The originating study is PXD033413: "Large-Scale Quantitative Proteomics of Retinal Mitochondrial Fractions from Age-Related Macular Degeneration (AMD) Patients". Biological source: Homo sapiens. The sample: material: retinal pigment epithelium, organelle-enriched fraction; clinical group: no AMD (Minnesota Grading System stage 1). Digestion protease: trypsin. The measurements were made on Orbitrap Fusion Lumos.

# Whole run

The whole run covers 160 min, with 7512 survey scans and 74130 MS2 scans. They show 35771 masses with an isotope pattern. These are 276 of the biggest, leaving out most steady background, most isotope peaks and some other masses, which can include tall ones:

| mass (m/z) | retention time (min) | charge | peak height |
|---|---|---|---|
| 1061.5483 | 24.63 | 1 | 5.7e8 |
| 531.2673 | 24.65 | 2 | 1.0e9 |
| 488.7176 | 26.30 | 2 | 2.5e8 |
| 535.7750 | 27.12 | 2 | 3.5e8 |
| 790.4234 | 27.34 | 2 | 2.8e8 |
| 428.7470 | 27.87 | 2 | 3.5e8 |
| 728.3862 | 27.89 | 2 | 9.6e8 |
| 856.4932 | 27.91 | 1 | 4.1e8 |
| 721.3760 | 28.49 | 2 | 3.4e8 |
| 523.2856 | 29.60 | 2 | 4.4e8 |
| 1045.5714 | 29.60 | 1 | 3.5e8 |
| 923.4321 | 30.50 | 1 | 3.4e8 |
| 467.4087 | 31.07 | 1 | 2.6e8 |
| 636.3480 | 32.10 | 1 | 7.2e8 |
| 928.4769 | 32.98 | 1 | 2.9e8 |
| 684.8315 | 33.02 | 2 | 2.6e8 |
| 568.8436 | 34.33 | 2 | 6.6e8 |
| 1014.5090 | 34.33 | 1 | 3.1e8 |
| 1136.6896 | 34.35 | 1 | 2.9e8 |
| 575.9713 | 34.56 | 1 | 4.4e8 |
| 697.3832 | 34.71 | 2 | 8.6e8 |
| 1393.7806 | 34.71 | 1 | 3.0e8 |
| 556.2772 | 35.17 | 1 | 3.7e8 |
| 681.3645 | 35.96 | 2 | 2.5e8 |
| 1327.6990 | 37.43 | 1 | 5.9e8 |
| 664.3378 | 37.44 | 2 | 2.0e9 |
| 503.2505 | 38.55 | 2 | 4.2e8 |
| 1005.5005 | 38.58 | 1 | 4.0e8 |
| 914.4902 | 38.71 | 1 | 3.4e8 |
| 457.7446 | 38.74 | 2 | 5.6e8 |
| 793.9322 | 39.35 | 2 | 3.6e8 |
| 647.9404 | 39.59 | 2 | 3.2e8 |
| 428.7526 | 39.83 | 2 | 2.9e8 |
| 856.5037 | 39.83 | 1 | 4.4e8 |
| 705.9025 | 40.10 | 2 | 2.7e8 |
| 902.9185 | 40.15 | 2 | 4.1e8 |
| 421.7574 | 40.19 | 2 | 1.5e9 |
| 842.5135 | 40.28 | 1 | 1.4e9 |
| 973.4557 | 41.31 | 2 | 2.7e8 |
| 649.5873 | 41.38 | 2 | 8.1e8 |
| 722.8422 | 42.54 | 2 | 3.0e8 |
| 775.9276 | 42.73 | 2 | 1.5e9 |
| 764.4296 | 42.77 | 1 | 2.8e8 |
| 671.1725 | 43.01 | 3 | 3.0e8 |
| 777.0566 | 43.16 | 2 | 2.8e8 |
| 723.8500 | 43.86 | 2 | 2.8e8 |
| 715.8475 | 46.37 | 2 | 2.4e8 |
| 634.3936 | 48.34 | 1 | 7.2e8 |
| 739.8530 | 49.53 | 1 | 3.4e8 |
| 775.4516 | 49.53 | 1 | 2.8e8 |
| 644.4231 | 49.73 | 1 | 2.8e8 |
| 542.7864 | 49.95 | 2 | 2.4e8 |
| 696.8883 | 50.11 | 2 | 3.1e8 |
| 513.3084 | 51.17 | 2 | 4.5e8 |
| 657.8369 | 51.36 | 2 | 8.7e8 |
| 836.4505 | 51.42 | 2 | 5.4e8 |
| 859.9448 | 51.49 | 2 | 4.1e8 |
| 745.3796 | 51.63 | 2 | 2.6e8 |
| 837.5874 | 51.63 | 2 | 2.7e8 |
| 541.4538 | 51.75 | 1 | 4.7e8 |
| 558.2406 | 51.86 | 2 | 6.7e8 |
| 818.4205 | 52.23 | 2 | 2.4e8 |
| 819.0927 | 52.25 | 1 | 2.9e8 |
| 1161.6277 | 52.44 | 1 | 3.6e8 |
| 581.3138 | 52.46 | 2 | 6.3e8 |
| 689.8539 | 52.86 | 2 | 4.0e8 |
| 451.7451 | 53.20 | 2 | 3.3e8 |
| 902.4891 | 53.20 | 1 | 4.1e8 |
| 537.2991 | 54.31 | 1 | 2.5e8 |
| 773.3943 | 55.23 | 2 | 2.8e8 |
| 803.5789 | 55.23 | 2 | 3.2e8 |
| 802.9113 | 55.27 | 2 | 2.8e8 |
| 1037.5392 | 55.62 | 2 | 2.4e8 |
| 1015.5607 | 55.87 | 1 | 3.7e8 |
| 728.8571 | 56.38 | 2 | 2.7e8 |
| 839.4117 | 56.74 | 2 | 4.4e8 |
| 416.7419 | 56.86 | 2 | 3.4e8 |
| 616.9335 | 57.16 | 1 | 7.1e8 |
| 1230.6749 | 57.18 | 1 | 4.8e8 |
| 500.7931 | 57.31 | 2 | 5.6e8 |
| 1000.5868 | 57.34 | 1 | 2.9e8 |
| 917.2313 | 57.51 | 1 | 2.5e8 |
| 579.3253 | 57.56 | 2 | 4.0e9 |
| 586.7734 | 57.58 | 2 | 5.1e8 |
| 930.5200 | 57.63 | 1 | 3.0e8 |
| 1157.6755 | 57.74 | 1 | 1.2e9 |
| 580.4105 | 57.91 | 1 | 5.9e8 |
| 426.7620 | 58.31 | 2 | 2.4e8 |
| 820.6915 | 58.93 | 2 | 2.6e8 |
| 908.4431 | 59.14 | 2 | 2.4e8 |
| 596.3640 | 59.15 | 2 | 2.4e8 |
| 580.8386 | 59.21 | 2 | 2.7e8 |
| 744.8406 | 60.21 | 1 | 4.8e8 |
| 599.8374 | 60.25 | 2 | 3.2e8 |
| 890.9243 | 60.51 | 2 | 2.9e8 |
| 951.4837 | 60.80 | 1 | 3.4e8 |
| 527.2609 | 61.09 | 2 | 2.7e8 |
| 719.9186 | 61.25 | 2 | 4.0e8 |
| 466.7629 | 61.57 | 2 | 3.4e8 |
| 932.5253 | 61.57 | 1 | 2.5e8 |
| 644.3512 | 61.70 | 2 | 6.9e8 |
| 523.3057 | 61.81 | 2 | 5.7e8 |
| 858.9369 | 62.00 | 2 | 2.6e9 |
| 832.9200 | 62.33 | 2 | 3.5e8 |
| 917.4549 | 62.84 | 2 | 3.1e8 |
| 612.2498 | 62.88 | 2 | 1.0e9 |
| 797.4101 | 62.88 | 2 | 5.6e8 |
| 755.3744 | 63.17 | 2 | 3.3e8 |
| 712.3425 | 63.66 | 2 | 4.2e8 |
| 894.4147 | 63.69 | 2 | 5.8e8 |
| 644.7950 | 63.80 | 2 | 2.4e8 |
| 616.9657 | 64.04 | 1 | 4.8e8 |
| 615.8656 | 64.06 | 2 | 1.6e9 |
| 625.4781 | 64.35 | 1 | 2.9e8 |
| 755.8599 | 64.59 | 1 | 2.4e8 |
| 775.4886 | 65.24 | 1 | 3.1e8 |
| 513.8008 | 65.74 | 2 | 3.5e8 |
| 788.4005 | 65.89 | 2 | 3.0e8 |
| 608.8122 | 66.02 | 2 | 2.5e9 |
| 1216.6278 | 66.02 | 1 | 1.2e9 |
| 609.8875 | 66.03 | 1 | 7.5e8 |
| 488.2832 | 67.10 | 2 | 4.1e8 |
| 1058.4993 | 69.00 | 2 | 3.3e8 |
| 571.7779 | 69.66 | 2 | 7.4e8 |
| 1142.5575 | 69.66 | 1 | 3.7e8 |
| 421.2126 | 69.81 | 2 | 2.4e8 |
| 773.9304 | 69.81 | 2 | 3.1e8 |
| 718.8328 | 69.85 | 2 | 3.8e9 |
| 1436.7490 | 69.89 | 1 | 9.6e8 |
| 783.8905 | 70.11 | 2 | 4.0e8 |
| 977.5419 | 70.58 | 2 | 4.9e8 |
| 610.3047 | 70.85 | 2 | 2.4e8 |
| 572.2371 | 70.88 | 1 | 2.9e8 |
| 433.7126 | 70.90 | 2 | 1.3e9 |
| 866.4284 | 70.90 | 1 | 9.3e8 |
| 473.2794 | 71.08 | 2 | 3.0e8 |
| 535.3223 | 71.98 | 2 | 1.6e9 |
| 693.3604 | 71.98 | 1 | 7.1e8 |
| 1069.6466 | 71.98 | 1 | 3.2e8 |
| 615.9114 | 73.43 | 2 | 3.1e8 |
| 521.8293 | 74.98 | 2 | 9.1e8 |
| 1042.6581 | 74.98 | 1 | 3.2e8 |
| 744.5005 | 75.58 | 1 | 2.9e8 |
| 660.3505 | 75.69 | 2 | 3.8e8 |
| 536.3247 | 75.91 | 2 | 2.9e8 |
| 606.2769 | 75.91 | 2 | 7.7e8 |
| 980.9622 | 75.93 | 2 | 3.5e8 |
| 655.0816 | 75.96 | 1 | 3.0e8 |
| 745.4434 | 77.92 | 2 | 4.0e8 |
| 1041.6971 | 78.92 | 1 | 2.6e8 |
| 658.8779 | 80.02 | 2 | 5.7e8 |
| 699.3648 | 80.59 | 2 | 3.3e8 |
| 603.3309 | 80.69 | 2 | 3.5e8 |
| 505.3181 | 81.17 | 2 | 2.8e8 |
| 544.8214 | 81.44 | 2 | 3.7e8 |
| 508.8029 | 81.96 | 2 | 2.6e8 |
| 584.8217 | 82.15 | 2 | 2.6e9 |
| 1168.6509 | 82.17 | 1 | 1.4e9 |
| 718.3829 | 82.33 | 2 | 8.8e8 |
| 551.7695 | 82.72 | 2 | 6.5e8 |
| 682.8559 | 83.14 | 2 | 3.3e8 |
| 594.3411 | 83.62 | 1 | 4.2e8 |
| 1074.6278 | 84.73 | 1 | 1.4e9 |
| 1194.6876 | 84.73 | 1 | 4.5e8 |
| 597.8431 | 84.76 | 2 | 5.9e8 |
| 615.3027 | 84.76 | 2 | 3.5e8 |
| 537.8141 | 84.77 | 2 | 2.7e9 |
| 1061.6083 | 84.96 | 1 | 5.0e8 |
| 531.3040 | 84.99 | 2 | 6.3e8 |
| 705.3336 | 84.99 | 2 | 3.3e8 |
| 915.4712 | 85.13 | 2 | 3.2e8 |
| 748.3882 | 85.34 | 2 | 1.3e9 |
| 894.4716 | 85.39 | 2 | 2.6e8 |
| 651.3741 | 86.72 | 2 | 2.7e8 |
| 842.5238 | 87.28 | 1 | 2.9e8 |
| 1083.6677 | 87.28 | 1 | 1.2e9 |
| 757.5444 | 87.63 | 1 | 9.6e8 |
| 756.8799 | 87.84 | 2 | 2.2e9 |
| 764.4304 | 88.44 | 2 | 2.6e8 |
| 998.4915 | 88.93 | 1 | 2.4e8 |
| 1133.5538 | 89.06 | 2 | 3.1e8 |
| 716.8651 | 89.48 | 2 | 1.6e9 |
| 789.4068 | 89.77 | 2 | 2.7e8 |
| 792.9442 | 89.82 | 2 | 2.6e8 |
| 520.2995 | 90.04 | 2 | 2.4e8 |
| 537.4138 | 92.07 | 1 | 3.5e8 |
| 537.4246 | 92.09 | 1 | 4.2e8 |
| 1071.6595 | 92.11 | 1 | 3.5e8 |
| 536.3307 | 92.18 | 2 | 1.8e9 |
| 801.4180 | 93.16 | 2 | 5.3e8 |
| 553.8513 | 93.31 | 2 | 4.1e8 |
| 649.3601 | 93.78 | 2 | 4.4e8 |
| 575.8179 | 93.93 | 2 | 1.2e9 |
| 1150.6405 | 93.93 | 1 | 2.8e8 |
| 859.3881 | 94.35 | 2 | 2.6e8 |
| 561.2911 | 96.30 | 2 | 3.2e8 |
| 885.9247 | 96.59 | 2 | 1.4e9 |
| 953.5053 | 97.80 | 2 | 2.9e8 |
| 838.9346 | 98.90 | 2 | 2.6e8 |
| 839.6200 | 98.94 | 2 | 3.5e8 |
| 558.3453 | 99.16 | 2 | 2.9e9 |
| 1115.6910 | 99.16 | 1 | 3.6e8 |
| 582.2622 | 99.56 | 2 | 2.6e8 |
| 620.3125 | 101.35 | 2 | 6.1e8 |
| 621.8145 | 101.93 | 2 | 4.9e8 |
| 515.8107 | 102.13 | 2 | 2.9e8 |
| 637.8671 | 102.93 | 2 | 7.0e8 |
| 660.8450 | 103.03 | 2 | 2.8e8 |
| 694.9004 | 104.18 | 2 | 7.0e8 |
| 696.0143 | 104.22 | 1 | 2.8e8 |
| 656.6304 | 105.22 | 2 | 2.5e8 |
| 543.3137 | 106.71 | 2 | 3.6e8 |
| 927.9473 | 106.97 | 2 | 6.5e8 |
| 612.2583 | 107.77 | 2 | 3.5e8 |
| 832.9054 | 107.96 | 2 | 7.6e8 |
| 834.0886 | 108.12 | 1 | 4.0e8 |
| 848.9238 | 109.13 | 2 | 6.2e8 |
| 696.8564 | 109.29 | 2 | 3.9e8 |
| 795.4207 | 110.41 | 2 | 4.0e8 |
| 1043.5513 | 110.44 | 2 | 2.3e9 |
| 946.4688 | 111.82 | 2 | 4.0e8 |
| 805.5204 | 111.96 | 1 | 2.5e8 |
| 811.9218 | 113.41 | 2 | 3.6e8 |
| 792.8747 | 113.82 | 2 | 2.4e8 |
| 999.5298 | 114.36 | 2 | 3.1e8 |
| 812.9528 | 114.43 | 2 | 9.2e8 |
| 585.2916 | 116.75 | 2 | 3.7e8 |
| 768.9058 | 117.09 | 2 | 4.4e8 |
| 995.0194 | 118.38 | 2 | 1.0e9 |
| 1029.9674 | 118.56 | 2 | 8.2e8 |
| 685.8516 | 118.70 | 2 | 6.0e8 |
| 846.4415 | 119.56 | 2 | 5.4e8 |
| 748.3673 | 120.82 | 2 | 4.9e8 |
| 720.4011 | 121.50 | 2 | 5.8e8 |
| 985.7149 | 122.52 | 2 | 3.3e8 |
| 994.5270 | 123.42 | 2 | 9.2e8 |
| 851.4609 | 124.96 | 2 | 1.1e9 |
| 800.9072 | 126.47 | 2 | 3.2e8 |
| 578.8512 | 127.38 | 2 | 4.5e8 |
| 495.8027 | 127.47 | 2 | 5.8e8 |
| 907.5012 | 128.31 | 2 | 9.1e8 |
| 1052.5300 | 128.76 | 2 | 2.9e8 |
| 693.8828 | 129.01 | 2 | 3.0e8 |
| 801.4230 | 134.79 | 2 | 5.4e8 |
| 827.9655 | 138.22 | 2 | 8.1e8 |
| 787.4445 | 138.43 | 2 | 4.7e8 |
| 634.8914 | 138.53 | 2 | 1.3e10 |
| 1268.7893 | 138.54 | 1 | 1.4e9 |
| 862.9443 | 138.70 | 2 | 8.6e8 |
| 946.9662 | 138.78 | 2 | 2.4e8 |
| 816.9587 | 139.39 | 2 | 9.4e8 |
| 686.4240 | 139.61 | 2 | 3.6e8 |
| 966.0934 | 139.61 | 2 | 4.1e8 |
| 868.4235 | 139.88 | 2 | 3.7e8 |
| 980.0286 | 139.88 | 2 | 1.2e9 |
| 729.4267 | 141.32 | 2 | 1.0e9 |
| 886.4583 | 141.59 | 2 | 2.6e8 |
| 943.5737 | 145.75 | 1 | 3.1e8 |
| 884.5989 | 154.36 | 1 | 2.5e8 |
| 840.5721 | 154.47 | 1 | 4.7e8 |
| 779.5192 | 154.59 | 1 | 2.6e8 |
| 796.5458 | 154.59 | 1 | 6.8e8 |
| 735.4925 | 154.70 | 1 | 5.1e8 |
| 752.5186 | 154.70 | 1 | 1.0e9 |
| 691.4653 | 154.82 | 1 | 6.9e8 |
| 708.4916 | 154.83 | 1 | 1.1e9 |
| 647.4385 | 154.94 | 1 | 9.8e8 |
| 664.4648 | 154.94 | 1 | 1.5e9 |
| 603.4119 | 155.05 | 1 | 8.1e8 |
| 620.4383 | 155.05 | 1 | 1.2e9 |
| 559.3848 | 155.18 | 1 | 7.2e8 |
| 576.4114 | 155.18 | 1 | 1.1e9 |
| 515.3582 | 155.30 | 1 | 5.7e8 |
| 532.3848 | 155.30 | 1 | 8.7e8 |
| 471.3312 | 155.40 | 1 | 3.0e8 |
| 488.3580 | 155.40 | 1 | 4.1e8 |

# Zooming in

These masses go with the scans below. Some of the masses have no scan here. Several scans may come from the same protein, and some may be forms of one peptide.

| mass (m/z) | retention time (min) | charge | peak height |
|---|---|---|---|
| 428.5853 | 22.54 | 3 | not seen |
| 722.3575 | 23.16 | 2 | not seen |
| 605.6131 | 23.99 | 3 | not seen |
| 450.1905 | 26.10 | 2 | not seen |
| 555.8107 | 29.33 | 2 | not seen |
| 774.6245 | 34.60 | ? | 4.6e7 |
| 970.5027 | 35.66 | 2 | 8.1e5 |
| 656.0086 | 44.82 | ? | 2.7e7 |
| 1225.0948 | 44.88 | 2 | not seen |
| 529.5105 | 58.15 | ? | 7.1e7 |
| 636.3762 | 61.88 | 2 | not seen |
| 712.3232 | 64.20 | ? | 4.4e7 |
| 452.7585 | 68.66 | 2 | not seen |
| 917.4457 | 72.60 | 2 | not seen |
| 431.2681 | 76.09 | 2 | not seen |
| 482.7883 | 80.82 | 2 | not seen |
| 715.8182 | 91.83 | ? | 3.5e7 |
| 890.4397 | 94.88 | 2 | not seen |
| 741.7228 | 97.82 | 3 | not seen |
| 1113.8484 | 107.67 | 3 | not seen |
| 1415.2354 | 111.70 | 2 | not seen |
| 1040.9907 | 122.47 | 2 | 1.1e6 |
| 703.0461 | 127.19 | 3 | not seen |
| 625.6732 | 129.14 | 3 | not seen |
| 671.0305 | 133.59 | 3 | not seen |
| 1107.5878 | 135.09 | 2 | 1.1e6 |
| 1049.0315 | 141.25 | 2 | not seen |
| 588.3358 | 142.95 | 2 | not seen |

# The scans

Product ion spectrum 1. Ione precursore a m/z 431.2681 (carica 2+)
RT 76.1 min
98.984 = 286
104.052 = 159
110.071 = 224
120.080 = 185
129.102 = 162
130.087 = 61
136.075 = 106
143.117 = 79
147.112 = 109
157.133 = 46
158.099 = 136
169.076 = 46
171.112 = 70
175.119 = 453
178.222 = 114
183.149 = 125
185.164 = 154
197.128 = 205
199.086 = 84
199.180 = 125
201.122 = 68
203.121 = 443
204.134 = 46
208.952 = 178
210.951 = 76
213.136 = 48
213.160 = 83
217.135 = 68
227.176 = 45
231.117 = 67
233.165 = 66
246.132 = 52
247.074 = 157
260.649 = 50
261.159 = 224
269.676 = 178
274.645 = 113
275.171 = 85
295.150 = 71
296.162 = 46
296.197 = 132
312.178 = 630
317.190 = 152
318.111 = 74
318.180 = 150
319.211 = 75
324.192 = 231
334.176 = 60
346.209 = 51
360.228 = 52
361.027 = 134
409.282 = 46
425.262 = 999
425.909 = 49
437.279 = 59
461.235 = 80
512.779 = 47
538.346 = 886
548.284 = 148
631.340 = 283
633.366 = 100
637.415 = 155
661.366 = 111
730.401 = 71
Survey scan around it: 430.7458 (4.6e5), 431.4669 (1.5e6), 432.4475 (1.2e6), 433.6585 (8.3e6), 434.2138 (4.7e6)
Possible identities:
1. [Gln->pyro-Glu]-QLVLLHR - firm
Source protein: Patatin-like phospholipase domain-containing protein 6 (PNPLA6, Q8IY17)
Peak annotations: 425.262 y3, 538.346 y4, 312.178 y2, 175.119 y1, 324.192 b3, 110.071 H immonium, 197.128 a2, 269.676 y4 2+, 637.415 y5, 185.164 internal-LV-CO, 296.197 a3, 199.180 internal-LL-CO, 213.160 internal-LV, 319.211 y5 2+, 295.150 y2-NH3, 437.279 b4, 409.282 a4, 227.176 internal-LL

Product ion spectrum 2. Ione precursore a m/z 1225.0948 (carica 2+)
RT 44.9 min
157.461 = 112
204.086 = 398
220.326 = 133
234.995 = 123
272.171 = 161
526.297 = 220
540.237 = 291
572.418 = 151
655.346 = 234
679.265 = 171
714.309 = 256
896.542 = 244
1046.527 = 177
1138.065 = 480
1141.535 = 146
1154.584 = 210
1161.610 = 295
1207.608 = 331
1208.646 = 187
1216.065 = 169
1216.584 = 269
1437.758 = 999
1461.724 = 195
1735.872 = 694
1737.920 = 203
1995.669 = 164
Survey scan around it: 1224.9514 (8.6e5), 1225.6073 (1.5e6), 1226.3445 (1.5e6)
Possible identities:
1. SSPSGPSNPSNPSVEEKLEHLEK - good
Source protein: BRI3-binding protein (BRI3BP, Q8WY22)
Peak annotations: 1437.758 y12, 1735.872 y15, 1138.065 y21 2+, 540.237 internal-PSGPSN, 1216.584 parent-NH3 2+, 714.309 b8, 655.346 y5, 526.297 y4, 1154.584 y9

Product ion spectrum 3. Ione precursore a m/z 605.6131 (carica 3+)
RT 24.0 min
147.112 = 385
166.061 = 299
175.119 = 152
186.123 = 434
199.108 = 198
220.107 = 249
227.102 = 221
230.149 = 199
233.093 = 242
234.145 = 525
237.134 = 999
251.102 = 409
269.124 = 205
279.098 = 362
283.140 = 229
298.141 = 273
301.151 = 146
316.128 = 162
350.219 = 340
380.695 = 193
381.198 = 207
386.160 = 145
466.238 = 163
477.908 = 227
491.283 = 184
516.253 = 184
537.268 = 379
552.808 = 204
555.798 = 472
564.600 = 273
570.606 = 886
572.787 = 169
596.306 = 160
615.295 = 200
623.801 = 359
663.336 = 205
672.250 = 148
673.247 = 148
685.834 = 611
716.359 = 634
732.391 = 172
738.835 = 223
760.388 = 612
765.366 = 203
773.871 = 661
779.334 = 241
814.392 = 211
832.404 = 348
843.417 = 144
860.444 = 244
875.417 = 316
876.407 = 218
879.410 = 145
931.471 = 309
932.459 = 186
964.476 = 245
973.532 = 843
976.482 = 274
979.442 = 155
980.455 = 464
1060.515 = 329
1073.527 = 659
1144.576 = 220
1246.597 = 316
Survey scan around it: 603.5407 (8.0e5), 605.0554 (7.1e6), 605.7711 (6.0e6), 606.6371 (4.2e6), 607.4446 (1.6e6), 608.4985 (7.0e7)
Possible identities:
1. NGPVEPSHLWEAYC[Carbamidomethyl]R - fair
Source protein: Sorting nexin-19 (SNX19, Q92543), if the peptide is right
Peak annotations: 773.871 y12 2+, 623.801 b11 2+, 1246.597 b11, 931.471 b9, 269.124 b3, 615.295 b11-NH3 2+, 466.238 b9 2+, 979.442 y7-H2O, 175.119 y1

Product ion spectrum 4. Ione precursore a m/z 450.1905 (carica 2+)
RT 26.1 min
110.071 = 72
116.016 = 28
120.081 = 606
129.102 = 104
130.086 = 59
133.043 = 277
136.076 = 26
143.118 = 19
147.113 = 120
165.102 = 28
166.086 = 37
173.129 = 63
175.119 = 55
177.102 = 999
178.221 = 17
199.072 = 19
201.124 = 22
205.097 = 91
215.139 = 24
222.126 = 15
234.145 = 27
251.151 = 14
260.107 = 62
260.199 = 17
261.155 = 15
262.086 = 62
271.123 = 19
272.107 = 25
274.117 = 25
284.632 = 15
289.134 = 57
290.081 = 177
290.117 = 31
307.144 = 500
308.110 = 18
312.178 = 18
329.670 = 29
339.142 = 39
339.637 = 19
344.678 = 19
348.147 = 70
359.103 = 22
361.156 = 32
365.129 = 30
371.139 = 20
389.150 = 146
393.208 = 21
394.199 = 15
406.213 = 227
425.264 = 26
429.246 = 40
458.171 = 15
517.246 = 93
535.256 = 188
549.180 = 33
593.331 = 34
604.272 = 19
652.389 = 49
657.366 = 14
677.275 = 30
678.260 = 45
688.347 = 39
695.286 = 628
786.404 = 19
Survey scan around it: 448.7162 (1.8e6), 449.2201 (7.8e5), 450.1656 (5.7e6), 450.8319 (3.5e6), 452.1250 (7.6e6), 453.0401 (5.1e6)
Possible identities:
1. TC[Carbamidomethyl]PFC[Carbamidomethyl]SK - speculative
Source protein: Prostaglandin E synthase 2 (PTGES2, Q9H7Z7), if the peptide is right
Peak annotations: 120.081 F immonium, 133.043 C(cam) immonium, 147.113 y1, 129.102 y1-H2O, 262.086 b2, 130.086 y1-NH3, 234.145 y2, 271.123 y4 2+

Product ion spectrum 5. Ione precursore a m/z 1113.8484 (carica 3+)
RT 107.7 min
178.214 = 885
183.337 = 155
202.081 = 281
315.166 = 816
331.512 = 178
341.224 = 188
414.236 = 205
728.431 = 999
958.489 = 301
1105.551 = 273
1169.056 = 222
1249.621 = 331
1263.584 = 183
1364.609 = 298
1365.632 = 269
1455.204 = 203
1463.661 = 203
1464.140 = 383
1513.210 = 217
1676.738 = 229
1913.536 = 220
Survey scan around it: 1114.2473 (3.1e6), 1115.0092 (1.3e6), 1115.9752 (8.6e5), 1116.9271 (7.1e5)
Possible identities:
1. NSLVSENEMMNEKLDQLDGSFDDPNTVVAK - good
Source protein: Protein Hook homolog 1 (HOOK1, Q9UJC3)
Peak annotations: 728.431 y7, 315.166 b3, 1249.621 y12, 958.489 y9, 1364.609 y13, 202.081 b2, 1105.551 y10, 1513.210 y27 2+, 414.236 b4, 1463.661 y26 2+

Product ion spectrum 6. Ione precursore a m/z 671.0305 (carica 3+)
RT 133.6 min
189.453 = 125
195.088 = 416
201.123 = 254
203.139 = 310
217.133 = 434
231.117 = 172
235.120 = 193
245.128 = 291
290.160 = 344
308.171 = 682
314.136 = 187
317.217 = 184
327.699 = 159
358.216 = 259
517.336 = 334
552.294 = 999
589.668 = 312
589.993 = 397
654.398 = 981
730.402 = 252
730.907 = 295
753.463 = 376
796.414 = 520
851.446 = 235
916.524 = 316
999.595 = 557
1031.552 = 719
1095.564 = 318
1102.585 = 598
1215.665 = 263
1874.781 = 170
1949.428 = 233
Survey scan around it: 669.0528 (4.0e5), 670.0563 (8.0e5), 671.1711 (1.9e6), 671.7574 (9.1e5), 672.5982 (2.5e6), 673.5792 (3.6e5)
Possible identities:
1. FPHGIPFLADYVHSLGLK - firm
Source protein: Alpha-N-acetylgalactosaminidase (NAGA, P17050)
Peak annotations: 552.294 b5, 654.398 y6, 1031.552 y9, 308.171 internal-HGI, 1102.585 y10, 796.414 b7, 217.133 a2, 195.088 internal-HG, 753.463 y7, 517.336 y5, 1095.564 b10, 916.524 y8, 730.907 y13 2+ isotope, 245.128 b2, 1215.665 y11, 201.123 internal-SL, 730.402 y13 2+, 235.120 internal-PH, 317.217 y3, 327.699 y6 2+

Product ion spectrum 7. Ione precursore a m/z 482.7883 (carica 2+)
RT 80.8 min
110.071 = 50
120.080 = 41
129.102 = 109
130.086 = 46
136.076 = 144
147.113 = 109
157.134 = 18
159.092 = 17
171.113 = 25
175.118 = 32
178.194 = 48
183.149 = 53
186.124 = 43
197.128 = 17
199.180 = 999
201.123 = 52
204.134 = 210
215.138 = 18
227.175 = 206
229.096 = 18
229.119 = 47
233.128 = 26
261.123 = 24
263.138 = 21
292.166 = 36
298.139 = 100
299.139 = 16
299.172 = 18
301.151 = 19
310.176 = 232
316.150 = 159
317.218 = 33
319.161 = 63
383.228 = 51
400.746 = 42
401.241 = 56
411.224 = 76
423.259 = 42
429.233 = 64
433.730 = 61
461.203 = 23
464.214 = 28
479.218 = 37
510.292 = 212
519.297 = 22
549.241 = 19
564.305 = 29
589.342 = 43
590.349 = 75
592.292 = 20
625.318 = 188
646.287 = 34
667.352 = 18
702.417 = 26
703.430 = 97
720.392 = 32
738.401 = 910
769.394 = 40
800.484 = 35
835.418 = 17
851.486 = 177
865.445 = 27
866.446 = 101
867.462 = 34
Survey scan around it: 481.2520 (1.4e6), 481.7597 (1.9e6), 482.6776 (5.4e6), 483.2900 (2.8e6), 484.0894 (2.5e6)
Possible identities:
1. ILIDSIYK - firm
Source protein: 1-phosphatidylinositol 4,5-bisphosphate phosphodiesterase eta-1 (PLCH1, Q4KWH8)
Peak annotations: 199.180 a2, 738.401 y6, 310.176 y2, 510.292 y4, 227.175 b2, 625.318 y5, 851.486 y7, 316.150 internal-IDS, 136.076 Y immonium, 129.102 y1-H2O, 147.113 y1, 298.139 internal-IDS-H2O, 429.233 internal-LIDS, 201.123 internal-SI, 229.119 internal-ID, 130.086 y1-NH3, 423.259 y3, 292.166 y2-H2O, 720.392 y6-H2O

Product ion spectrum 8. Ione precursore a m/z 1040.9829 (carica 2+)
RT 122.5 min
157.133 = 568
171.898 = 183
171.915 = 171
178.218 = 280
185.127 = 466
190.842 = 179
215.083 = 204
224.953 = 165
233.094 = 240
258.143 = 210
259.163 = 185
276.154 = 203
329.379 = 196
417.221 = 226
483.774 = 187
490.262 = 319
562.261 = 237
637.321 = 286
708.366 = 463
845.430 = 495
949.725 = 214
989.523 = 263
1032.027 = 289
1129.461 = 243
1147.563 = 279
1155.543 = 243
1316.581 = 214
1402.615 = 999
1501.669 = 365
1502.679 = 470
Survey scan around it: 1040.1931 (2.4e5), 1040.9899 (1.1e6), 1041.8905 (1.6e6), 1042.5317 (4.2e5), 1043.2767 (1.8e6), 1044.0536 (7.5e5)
Possible identities:
1. AIMTYVSC[Carbamidomethyl]YYHAFAGAQK - good
Source protein: a variant or close relative of Alpha-actinin-4 (ACTN4, O43707)
Peak annotations: 1402.615 y12, 157.133 a2, 1502.679 y13 isotope, 185.127 b2, 1501.669 y13, 1155.543 y10, 562.261 b5-H2O, 417.221 b4, 258.143 y2-NH3

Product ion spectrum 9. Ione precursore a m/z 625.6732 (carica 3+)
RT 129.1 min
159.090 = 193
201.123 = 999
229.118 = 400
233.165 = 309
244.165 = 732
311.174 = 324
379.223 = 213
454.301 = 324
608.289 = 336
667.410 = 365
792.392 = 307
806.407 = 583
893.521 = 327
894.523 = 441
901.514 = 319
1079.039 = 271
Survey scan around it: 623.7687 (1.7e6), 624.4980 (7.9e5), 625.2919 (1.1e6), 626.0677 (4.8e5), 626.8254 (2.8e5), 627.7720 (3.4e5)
Possible identities:
1. LFEM[Oxidation]VLGPAAYNVPLPK - good
Source protein: MICOS complex subunit MIC60 (IMMT, Q16891)
Peak annotations: 244.165 y2, 806.407 b7, 667.410 y6, 454.301 y4, 901.514 y8, 233.165 a2

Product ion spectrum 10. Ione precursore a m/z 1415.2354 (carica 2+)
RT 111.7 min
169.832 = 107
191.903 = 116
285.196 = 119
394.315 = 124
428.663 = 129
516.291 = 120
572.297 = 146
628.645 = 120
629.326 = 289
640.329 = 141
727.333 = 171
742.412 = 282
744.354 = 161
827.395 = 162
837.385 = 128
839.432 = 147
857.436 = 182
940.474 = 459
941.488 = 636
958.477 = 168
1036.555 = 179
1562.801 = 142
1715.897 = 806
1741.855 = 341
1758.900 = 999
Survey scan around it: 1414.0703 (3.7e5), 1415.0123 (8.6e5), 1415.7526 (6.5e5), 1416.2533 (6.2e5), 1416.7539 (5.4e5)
Possible identities:
1. LATQSNEITIPVTFESRAQ[Deamidated]LGGPEAAK - good
Source protein: Heat shock protein beta-1 (HSPB1, P04792)
Peak annotations: 1758.900 y17, 940.474 b9-H2O, 1741.855 y17-NH3, 629.326 y7, 742.412 y8, 857.436 b8, 727.333 b7-NH3, 958.477 b9, 744.354 b7, 839.432 b8-H2O, 572.297 y6, 1562.801 y15

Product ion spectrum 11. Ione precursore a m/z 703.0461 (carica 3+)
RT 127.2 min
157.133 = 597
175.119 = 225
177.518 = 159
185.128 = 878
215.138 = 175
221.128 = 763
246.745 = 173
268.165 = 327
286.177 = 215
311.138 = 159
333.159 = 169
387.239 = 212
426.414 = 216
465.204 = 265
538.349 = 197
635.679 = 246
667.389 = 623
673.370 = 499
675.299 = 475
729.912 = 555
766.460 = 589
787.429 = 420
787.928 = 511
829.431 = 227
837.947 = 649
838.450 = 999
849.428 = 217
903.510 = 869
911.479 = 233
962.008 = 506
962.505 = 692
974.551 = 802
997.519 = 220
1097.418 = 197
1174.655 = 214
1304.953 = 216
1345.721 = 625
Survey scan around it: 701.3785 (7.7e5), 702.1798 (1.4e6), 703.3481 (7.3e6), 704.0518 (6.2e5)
Possible identities:
1. IATFTDIGNSLAHVEHLLR - firm
Source protein: Guanine nucleotide exchange factor DBS (MCF2L, O15068)
Peak annotations: 838.450 y15 2+ isotope, 185.128 b2, 903.510 y7, 974.551 y8, 962.505 y17 2+ isotope, 837.947 y15 2+, 1345.721 y12, 667.389 y5, 157.133 a2, 766.460 y6, 729.912 y13 2+, 787.928 y14 2+ isotope, 962.008 y17 2+, 673.370 y12 2+, 787.429 y14 2+, 268.165 b3-H2O, 911.479 y16 2+, 829.431 y15-NH3 2+, 175.119 y1, 997.519 y18 2+, 286.177 b3, 1174.655 y10, 538.349 y4

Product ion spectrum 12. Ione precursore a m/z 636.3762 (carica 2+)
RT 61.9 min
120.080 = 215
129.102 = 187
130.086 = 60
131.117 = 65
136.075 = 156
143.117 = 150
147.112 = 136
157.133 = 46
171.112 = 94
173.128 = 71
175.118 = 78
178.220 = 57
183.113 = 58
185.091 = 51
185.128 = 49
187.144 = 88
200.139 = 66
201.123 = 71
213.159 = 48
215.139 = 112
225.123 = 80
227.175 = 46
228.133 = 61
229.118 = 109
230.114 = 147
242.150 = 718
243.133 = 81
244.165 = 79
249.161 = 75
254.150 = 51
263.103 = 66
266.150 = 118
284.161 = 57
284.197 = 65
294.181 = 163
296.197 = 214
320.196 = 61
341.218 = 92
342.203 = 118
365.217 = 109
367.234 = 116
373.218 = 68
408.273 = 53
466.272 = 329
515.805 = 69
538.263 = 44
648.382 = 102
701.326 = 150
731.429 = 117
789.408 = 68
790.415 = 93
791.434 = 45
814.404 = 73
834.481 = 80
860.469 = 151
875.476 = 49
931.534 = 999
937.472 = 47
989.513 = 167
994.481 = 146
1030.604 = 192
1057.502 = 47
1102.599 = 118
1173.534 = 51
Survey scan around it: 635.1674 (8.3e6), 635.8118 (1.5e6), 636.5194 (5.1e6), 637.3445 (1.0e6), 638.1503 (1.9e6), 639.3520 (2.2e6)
Possible identities:
1. LQVPSVFKPTR - firm
Source protein: Sodium-driven chloride bicarbonate exchanger (SLC4A10, Q6U841) (or a close relative)
Peak annotations: 931.534 y8, 242.150 b2, 466.272 y8 2+, 120.080 F immonium, 1030.604 y9, 266.150 internal-VPS-H2O, 648.382 y5, 341.218 b3, 225.123 b2-NH3, 834.481 y7, 175.118 y1, 515.805 y9 2+, 373.218 y3, 200.139 internal-QV-CO, 228.133 internal-QV, 284.161 internal-VPS, 185.091 internal-PS

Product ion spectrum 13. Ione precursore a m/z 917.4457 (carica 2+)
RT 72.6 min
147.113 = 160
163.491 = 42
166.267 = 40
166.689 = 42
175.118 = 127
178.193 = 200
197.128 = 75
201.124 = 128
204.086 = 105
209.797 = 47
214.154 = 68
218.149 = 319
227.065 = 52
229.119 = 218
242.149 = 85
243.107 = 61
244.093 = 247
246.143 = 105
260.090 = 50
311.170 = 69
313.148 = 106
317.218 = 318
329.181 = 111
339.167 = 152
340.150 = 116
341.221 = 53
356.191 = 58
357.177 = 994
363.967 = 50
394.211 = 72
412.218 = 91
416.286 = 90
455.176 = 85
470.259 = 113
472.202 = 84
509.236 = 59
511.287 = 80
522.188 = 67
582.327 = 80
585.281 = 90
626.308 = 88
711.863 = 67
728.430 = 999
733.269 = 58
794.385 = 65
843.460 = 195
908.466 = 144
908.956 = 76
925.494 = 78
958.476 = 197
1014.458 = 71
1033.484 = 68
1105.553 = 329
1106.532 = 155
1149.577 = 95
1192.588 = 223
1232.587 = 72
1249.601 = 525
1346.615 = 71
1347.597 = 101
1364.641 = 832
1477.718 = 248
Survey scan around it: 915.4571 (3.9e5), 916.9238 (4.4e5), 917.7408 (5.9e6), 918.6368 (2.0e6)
Compared with scan 5, this peptide measures about 1505.65 Da lighter. The peaks in common include that scan's y7, y9, y10 and y12.
Possible identities:
1. LDQLDGSFDDPNTVVAK - firm
Source protein: Protein Hook homolog 1 (HOOK1, Q9UJC3)
Peak annotations: 728.430 y7, 357.177 b3, 1364.641 y13, 1249.601 y12, 1105.553 y10, 218.149 y2, 317.218 y3, 1477.718 y14, 244.093 internal-DQ, 1192.588 y11, 229.119 b2, 958.476 y9, 843.460 y8, 147.113 y1, 339.167 b3-H2O, 201.124 a2, 340.150 b3-NH3, 470.259 b4, 329.181 a3, 313.148 internal-PNT, 1347.597 y13-NH3, 412.218 internal-PNTV, 416.286 y4, 585.281 b5, 242.149 internal-QL, 472.202 internal-DQLD, 582.327 internal-PNTVVA, 511.287 internal-PNTVV, 1232.587 y12-NH3, 1346.615 y13-H2O, 214.154 internal-QL-CO, 794.385 y15-H2O 2+, 260.090 internal-DGS

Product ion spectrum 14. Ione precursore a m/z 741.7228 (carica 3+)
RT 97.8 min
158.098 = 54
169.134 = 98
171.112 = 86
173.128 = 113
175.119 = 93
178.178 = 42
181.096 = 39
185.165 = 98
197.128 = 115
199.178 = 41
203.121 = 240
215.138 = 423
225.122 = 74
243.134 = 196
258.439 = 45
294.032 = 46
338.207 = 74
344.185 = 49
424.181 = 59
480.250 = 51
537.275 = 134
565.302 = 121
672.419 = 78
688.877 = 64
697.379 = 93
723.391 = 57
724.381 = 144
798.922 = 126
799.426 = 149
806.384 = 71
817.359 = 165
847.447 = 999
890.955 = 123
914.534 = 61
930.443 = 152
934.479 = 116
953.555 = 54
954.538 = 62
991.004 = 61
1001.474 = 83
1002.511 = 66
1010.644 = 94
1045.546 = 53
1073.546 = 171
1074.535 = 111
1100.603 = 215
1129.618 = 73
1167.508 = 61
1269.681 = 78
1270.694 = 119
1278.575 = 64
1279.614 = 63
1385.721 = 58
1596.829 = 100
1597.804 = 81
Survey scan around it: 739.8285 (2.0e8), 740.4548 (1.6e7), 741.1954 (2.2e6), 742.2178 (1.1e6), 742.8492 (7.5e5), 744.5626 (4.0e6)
Possible identities:
1. EILSSPPNDAVGELEQQLKR - firm
Source protein: Protein Hook homolog 1 (HOOK1, Q9UJC3)
Peak annotations: 847.447 y15 2+, 215.138 a2, 1100.603 y9, 243.134 b2, 799.426 y14 2+ isotope, 724.381 b7, 798.922 y14 2+, 890.955 y16 2+, 1270.694 y11, 934.479 y17 2+, 1596.829 y14, 175.119 y1, 171.112 internal-AV, 672.419 y5, 225.122 b2-H2O, 338.207 b3-H2O, 991.004 y18 2+, 914.534 y7, 424.181 internal-PPND, 1385.721 y12

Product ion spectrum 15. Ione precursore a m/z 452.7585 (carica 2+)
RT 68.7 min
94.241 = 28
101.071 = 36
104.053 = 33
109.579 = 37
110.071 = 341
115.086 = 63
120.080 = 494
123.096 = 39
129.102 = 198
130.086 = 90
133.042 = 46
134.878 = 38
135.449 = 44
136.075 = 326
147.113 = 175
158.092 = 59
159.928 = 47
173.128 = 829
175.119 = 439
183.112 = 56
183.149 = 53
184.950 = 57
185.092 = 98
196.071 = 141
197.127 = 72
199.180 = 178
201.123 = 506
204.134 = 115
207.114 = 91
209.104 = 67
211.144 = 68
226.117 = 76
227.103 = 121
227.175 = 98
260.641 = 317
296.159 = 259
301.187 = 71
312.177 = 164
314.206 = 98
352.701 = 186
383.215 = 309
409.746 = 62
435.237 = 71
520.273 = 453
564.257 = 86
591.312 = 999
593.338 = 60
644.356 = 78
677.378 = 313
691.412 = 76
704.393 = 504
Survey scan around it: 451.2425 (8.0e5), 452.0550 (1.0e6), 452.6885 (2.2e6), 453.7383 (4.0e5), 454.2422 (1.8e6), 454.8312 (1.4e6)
Possible identities:
1. SLIAHAHR - firm
Source protein: MICOS complex subunit MIC60 (IMMT, Q16891)
Peak annotations: 591.312 y5, 173.128 a2, 201.123 b2, 704.393 y6, 520.273 y4, 175.119 y1, 110.071 H immonium, 260.641 y4 2+, 383.215 y3, 296.159 y5 2+, 352.701 y6 2+, 199.180 internal-LI-CO, 312.177 y2, 227.175 internal-LI, 314.206 b3, 209.104 internal-AH, 593.338 b6, 158.092 y1-NH3, 183.112 b2-H2O

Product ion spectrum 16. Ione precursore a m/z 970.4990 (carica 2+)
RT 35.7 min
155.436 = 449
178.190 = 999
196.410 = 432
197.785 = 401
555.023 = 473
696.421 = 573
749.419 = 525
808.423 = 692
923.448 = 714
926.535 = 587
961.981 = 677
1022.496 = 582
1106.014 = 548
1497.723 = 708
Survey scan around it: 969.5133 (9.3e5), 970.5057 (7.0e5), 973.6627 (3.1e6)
Possible identities:
1. KVSQSTSSLVDTSVSATSR - tentative
Source protein: Patatin-like phospholipase domain-containing protein 6 (PNPLA6, Q8IY17), if the peptide is right
Peak annotations: 923.448 y9, 1497.723 y15, 808.423 y8, 961.981 parent-NH3 2+, 1022.496 y10

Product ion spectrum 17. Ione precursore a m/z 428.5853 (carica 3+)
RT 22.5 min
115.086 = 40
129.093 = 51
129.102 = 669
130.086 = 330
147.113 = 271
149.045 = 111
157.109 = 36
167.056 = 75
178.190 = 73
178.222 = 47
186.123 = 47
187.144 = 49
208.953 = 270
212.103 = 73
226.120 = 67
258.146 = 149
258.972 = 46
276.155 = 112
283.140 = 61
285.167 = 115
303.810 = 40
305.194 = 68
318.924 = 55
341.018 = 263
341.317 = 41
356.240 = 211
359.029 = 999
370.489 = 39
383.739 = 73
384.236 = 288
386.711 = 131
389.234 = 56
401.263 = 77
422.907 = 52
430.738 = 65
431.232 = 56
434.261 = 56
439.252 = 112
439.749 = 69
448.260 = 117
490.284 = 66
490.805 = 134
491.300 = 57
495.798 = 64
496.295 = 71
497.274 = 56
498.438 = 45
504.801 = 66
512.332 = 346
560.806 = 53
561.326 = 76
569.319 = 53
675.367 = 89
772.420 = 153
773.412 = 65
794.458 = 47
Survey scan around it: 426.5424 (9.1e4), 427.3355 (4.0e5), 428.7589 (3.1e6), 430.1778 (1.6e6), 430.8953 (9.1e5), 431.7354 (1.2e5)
Possible identities:
1. RQVKPNATLEK - firm
Source protein: Ceramide synthase 4 (CERS4, Q9HA82)
Peak annotations: 129.102 y1-H2O, 512.332 b4, 130.086 y1-NH3, 384.236 b3, 147.113 y1, 356.240 a3, 772.420 y7, 258.146 y2-H2O, 386.711 y7 2+, 448.260 b8 2+, 285.167 b2, 276.155 y2, 439.252 b8-H2O 2+, 675.367 y6, 561.326 y5, 212.103 internal-PN, 496.295 b9-NH3 2+, 439.749 b8-NH3 2+, 305.194 b5 2+, 504.801 b9 2+, 490.284 y4, 495.798 b9-H2O 2+, 283.140 internal-PNA, 491.300 y9-H2O 2+, 497.274 internal-PNATL, 389.234 y3, 569.319 b10 2+, 560.806 b10-NH3 2+, 422.907 parent-NH3 3+, 794.458 b7

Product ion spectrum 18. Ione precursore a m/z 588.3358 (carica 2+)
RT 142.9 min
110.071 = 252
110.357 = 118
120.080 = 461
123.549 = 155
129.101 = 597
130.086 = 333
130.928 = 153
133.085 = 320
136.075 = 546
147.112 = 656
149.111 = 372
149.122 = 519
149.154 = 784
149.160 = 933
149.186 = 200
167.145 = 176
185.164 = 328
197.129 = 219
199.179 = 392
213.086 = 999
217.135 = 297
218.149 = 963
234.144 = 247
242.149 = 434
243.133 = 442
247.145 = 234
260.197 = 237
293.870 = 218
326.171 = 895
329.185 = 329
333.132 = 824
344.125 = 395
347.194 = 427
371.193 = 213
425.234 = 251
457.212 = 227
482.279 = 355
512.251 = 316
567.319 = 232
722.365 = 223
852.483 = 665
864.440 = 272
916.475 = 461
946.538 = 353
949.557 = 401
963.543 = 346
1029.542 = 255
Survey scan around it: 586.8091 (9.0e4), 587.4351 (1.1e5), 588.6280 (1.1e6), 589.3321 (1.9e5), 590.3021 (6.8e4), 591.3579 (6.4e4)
Possible identities: no reliable match

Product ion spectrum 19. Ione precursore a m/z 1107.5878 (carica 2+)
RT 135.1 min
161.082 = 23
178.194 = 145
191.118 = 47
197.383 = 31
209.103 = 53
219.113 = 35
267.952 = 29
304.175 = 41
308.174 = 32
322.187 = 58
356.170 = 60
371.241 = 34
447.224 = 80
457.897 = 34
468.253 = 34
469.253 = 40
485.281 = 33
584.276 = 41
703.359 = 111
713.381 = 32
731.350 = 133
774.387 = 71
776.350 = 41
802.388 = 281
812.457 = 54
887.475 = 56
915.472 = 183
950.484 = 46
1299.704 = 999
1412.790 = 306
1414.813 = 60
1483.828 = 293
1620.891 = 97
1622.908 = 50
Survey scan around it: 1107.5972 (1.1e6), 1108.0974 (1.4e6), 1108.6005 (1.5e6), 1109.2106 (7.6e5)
Possible identities:
1. AFLDFHALPYQVVEVNPVR - firm
Source protein: Prostaglandin E synthase 2 (PTGES2, Q9H7Z7)
Peak annotations: 1299.704 y11, 1412.790 y12, 1483.828 y13, 802.388 b7, 915.472 b8, 731.350 b6, 703.359 a6, 1620.891 y14, 447.224 b4, 356.170 internal-FHA, 322.187 internal-HAL, 887.475 a8, 812.457 y7, 209.103 internal-HA, 191.118 a2, 469.253 internal-FHAL, 219.113 b2, 371.241 y3, 468.253 y4-NH3, 485.281 y4

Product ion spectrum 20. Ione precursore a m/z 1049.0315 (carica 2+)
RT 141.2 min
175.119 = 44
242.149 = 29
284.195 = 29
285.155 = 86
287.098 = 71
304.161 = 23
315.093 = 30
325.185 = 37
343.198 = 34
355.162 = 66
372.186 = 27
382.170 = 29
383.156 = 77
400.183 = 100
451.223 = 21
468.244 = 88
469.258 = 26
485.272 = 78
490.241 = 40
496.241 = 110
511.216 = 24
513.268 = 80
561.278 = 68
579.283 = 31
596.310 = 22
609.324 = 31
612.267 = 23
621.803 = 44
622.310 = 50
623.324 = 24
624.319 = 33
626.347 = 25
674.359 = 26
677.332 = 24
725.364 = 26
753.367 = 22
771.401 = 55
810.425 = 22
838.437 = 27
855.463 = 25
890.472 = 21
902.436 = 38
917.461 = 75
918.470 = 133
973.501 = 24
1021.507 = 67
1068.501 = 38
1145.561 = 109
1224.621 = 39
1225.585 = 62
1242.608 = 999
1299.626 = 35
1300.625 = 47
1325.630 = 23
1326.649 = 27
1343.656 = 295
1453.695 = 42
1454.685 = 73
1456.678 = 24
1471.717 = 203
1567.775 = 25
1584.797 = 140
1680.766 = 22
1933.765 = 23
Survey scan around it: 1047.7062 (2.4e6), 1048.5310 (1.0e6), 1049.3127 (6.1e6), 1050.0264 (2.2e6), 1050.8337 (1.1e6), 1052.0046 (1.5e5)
Possible identities:
1. LDNGLLQTPPMGWLAWER - firm
Source protein: Alpha-N-acetylgalactosaminidase (NAGA, P17050)
Peak annotations: 1242.608 y10, 1343.656 y11, 1471.717 y12, 1584.797 y13, 496.241 b5-NH3, 1145.561 y9, 400.183 b4, 285.155 internal-NGL, 513.268 b5, 485.272 a5, 383.156 b4-NH3, 917.461 y7, 1454.685 y12-NH3, 287.098 internal-DNG, 561.278 y4, 1225.585 y10-NH3, 622.310 y10 2+ isotope, 621.803 y10 2+, 175.119 y1, 1453.695 y12-H2O, 490.241 y3, 325.185 internal-LQT-H2O, 343.198 internal-LQT, 609.324 b6-NH3, 284.195 internal-GLL, 382.170 b4-H2O, 242.149 internal-LQ, 372.186 a4, 838.437 b8-NH3, 674.359 y5, 855.463 b8, 1567.775 y13-NH3, 626.347 b6, 304.161 y2, 1325.630 y11-H2O

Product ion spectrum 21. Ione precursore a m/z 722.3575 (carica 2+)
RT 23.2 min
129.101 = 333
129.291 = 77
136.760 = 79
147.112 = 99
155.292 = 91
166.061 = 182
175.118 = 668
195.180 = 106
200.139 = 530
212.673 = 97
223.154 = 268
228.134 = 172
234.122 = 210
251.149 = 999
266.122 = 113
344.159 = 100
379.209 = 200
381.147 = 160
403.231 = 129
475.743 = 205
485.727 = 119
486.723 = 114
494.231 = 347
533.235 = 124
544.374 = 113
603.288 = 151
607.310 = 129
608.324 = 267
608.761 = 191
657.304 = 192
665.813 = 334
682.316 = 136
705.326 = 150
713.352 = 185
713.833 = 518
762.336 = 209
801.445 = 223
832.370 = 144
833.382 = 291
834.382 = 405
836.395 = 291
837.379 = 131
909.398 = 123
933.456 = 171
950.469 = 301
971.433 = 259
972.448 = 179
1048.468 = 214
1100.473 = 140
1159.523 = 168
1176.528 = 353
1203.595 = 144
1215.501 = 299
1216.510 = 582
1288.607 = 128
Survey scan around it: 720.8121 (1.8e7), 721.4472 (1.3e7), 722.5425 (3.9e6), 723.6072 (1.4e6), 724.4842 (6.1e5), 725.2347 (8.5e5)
Possible identities:
1. LHQDINDYNRR - firm
Source protein: E3 ubiquitin-protein ligase RNF170 (RNF170, Q96K19)
Peak annotations: 251.149 b2, 175.118 y1, 200.139 internal-IN-CO, 713.833 parent-NH3 2+, 1176.528 y9-NH3, 494.231 b4, 665.813 y10 2+, 950.469 y7, 836.395 b7, 223.154 a2, 608.324 y4, 1048.468 y8-NH3, 475.743 y7 2+, 379.209 b3, 657.304 y10-NH3 2+, 713.352 parent-H2O 2+, 228.134 internal-IN, 933.456 y7-NH3, 381.147 internal-HQD, 607.310 b5, 266.122 internal-HQ

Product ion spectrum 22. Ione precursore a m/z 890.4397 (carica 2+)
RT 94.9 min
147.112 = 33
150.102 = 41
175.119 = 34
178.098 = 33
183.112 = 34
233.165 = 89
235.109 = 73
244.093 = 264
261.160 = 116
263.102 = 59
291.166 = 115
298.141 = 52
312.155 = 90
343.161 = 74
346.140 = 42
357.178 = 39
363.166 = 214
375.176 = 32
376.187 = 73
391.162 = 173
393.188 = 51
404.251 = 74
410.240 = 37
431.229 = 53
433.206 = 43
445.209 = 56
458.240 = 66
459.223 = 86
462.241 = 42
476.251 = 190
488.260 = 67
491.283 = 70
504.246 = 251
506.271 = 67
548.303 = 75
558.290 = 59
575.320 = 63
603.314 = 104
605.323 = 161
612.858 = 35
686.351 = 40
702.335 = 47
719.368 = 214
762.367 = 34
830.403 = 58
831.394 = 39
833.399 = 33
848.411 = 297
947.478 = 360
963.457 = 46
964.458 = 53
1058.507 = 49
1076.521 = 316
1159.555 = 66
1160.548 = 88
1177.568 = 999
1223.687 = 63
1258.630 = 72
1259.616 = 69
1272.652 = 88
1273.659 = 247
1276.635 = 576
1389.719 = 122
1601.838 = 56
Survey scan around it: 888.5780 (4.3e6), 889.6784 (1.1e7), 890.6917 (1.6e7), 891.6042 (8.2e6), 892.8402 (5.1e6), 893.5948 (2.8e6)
Possible identities:
1. GADFLVTEVENGGSLGSK - firm
Source protein: Pyruvate kinase PKM (PKM, P14618)
Peak annotations: 1177.568 y12, 1276.635 y13, 947.478 y10, 1076.521 y11, 848.411 y9, 244.093 b3, 504.246 b5, 719.368 y8, 363.166 a4, 476.251 a5, 391.162 b4, 605.323 y7, 1389.719 y14, 261.160 internal-FL, 291.166 y3, 603.314 b6, 233.165 internal-FL-CO, 1160.548 y12-NH3, 548.303 y6, 343.161 internal-VEN, 404.251 y4, 235.109 internal-DF-CO, 376.187 internal-DFL, 1258.630 y13-H2O, 491.283 y5, 1259.616 y13-NH3, 1159.555 y12-H2O, 575.320 a6, 263.102 internal-DF, 830.403 y9-H2O, 1058.507 y11-H2O, 702.335 y8-NH3, 686.351 b7-H2O, 833.399 b8, 147.112 y1

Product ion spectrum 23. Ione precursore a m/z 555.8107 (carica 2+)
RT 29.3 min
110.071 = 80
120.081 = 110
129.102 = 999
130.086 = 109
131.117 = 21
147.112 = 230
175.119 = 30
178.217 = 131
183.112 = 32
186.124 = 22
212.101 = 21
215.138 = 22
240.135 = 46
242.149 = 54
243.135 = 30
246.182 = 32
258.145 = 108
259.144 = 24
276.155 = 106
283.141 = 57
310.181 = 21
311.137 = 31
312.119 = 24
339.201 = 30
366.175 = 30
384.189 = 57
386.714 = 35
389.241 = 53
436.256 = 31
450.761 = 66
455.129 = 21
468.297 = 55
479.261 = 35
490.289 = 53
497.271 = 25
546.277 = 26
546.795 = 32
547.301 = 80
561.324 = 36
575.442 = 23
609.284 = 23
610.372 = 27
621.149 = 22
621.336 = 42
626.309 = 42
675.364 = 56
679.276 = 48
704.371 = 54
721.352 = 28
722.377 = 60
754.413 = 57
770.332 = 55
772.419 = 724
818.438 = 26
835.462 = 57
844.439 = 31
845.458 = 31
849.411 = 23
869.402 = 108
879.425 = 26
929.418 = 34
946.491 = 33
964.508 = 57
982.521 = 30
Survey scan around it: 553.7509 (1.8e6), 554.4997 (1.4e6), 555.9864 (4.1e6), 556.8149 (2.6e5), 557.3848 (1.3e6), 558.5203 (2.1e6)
Against scan 17, this peptide measures about 173.13 Da lighter. Recurring here: that scan's y1, y2, y3, y4, y5, y6, y7 and y7 2+. Moved by the same mass: scan 17's b4 to 339.201 (b3 here), b7 to 621.336 (b6 here).
Possible identities:
1. [Gln->pyro-Glu]-QVKPNATLEK - firm
Source protein: Ceramide synthase 4 (CERS4, Q9HA82)
Peak annotations: 129.102 y1-H2O, 772.419 y7, 147.112 y1, 130.086 y1-NH3, 258.145 y2-H2O, 276.155 y2, 547.301 parent-NH3 2+, 450.761 y8 2+, 722.377 b7, 384.189 internal-PNAT, 754.413 y7-H2O, 964.508 b9, 283.141 internal-PNA, 835.462 b8, 675.364 y6, 704.371 b7-H2O, 389.241 y3, 490.289 y4, 626.309 internal-PNATLE, 621.336 b6, 561.324 y5, 386.714 y7 2+, 946.491 b9-H2O, 183.112 a2, 436.256 b4, 243.135 internal-LE, 339.201 b3, 818.438 b8-NH3, 497.271 internal-PNATL, 215.138 internal-TL, 212.101 internal-PN

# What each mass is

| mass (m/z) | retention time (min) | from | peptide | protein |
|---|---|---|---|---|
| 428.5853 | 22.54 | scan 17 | RQVKPNATLEK | CERS4 |
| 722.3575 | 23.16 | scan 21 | LHQDINDYNRR | RNF170 |
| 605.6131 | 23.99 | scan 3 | NGPVEPSHLWEAYC[Carbamidomethyl]R (uncertain) | SNX19, if the peptide is right |
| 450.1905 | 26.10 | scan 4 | TC[Carbamidomethyl]PFC[Carbamidomethyl]SK (only a guess) | PTGES2, if the peptide is right |
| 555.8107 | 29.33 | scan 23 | [Gln->pyro-Glu]-QVKPNATLEK | CERS4 |
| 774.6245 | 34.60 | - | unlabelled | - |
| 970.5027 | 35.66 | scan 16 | KVSQSTSSLVDTSVSATSR (uncertain) | PNPLA6, if the peptide is right |
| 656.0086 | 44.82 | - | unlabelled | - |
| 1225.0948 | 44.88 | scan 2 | SSPSGPSNPSNPSVEEKLEHLEK | BRI3BP |
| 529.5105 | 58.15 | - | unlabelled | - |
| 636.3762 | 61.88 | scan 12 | LQVPSVFKPTR | SLC4A10 (or a close relative) |
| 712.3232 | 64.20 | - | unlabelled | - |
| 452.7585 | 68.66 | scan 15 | SLIAHAHR | IMMT |
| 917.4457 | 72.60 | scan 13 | LDQLDGSFDDPNTVVAK | HOOK1 |
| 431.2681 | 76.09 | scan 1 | [Gln->pyro-Glu]-QLVLLHR | PNPLA6 |
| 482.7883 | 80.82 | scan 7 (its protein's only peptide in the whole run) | ILIDSIYK | PLCH1 (rests on one peptide) |
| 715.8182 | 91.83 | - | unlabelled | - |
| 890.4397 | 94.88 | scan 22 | GADFLVTEVENGGSLGSK | PKM |
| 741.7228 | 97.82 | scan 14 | EILSSPPNDAVGELEQQLKR | HOOK1 |
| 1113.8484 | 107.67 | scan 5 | NSLVSENEMMNEKLDQLDGSFDDPNTVVAK | HOOK1 |
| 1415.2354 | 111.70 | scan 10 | LATQSNEITIPVTFESRAQ[Deamidated]LGGPEAAK | HSPB1 |
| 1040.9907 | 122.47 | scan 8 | AIMTYVSC[Carbamidomethyl]YYHAFAGAQK | a variant or close relative of ACTN4 |
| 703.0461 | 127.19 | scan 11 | IATFTDIGNSLAHVEHLLR | MCF2L |
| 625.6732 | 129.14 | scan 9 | LFEM[Oxidation]VLGPAAYNVPLPK | IMMT |
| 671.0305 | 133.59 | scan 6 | FPHGIPFLADYVHSLGLK | NAGA |
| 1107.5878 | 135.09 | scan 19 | AFLDFHALPYQVVEVNPVR | PTGES2 |
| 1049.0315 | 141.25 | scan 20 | LDNGLLQTPPMGWLAWER | NAGA |
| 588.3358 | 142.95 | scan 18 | unlabelled | - |

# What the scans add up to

- Scans 5, 13 and 14: 3 peptides of Protein Hook homolog 1 (HOOK1, Q9UJC3). These scans cover residues 163-182 and 216-245 of its 728 residues.
- Scans 6 and 20: 2 peptides of Alpha-N-acetylgalactosaminidase (NAGA, P17050). These scans cover residues 18-35 and 98-115 of its 411 residues.
- Scans 9 and 15: 2 peptides of MICOS complex subunit MIC60 (IMMT, Q16891). These scans cover residues 85-101 and 403-410 of its 758 residues.
- Scans 17 and 23: 2 peptides of Ceramide synthase 4 (CERS4, Q9HA82). These scans cover residues 76-86 of its 394 residues.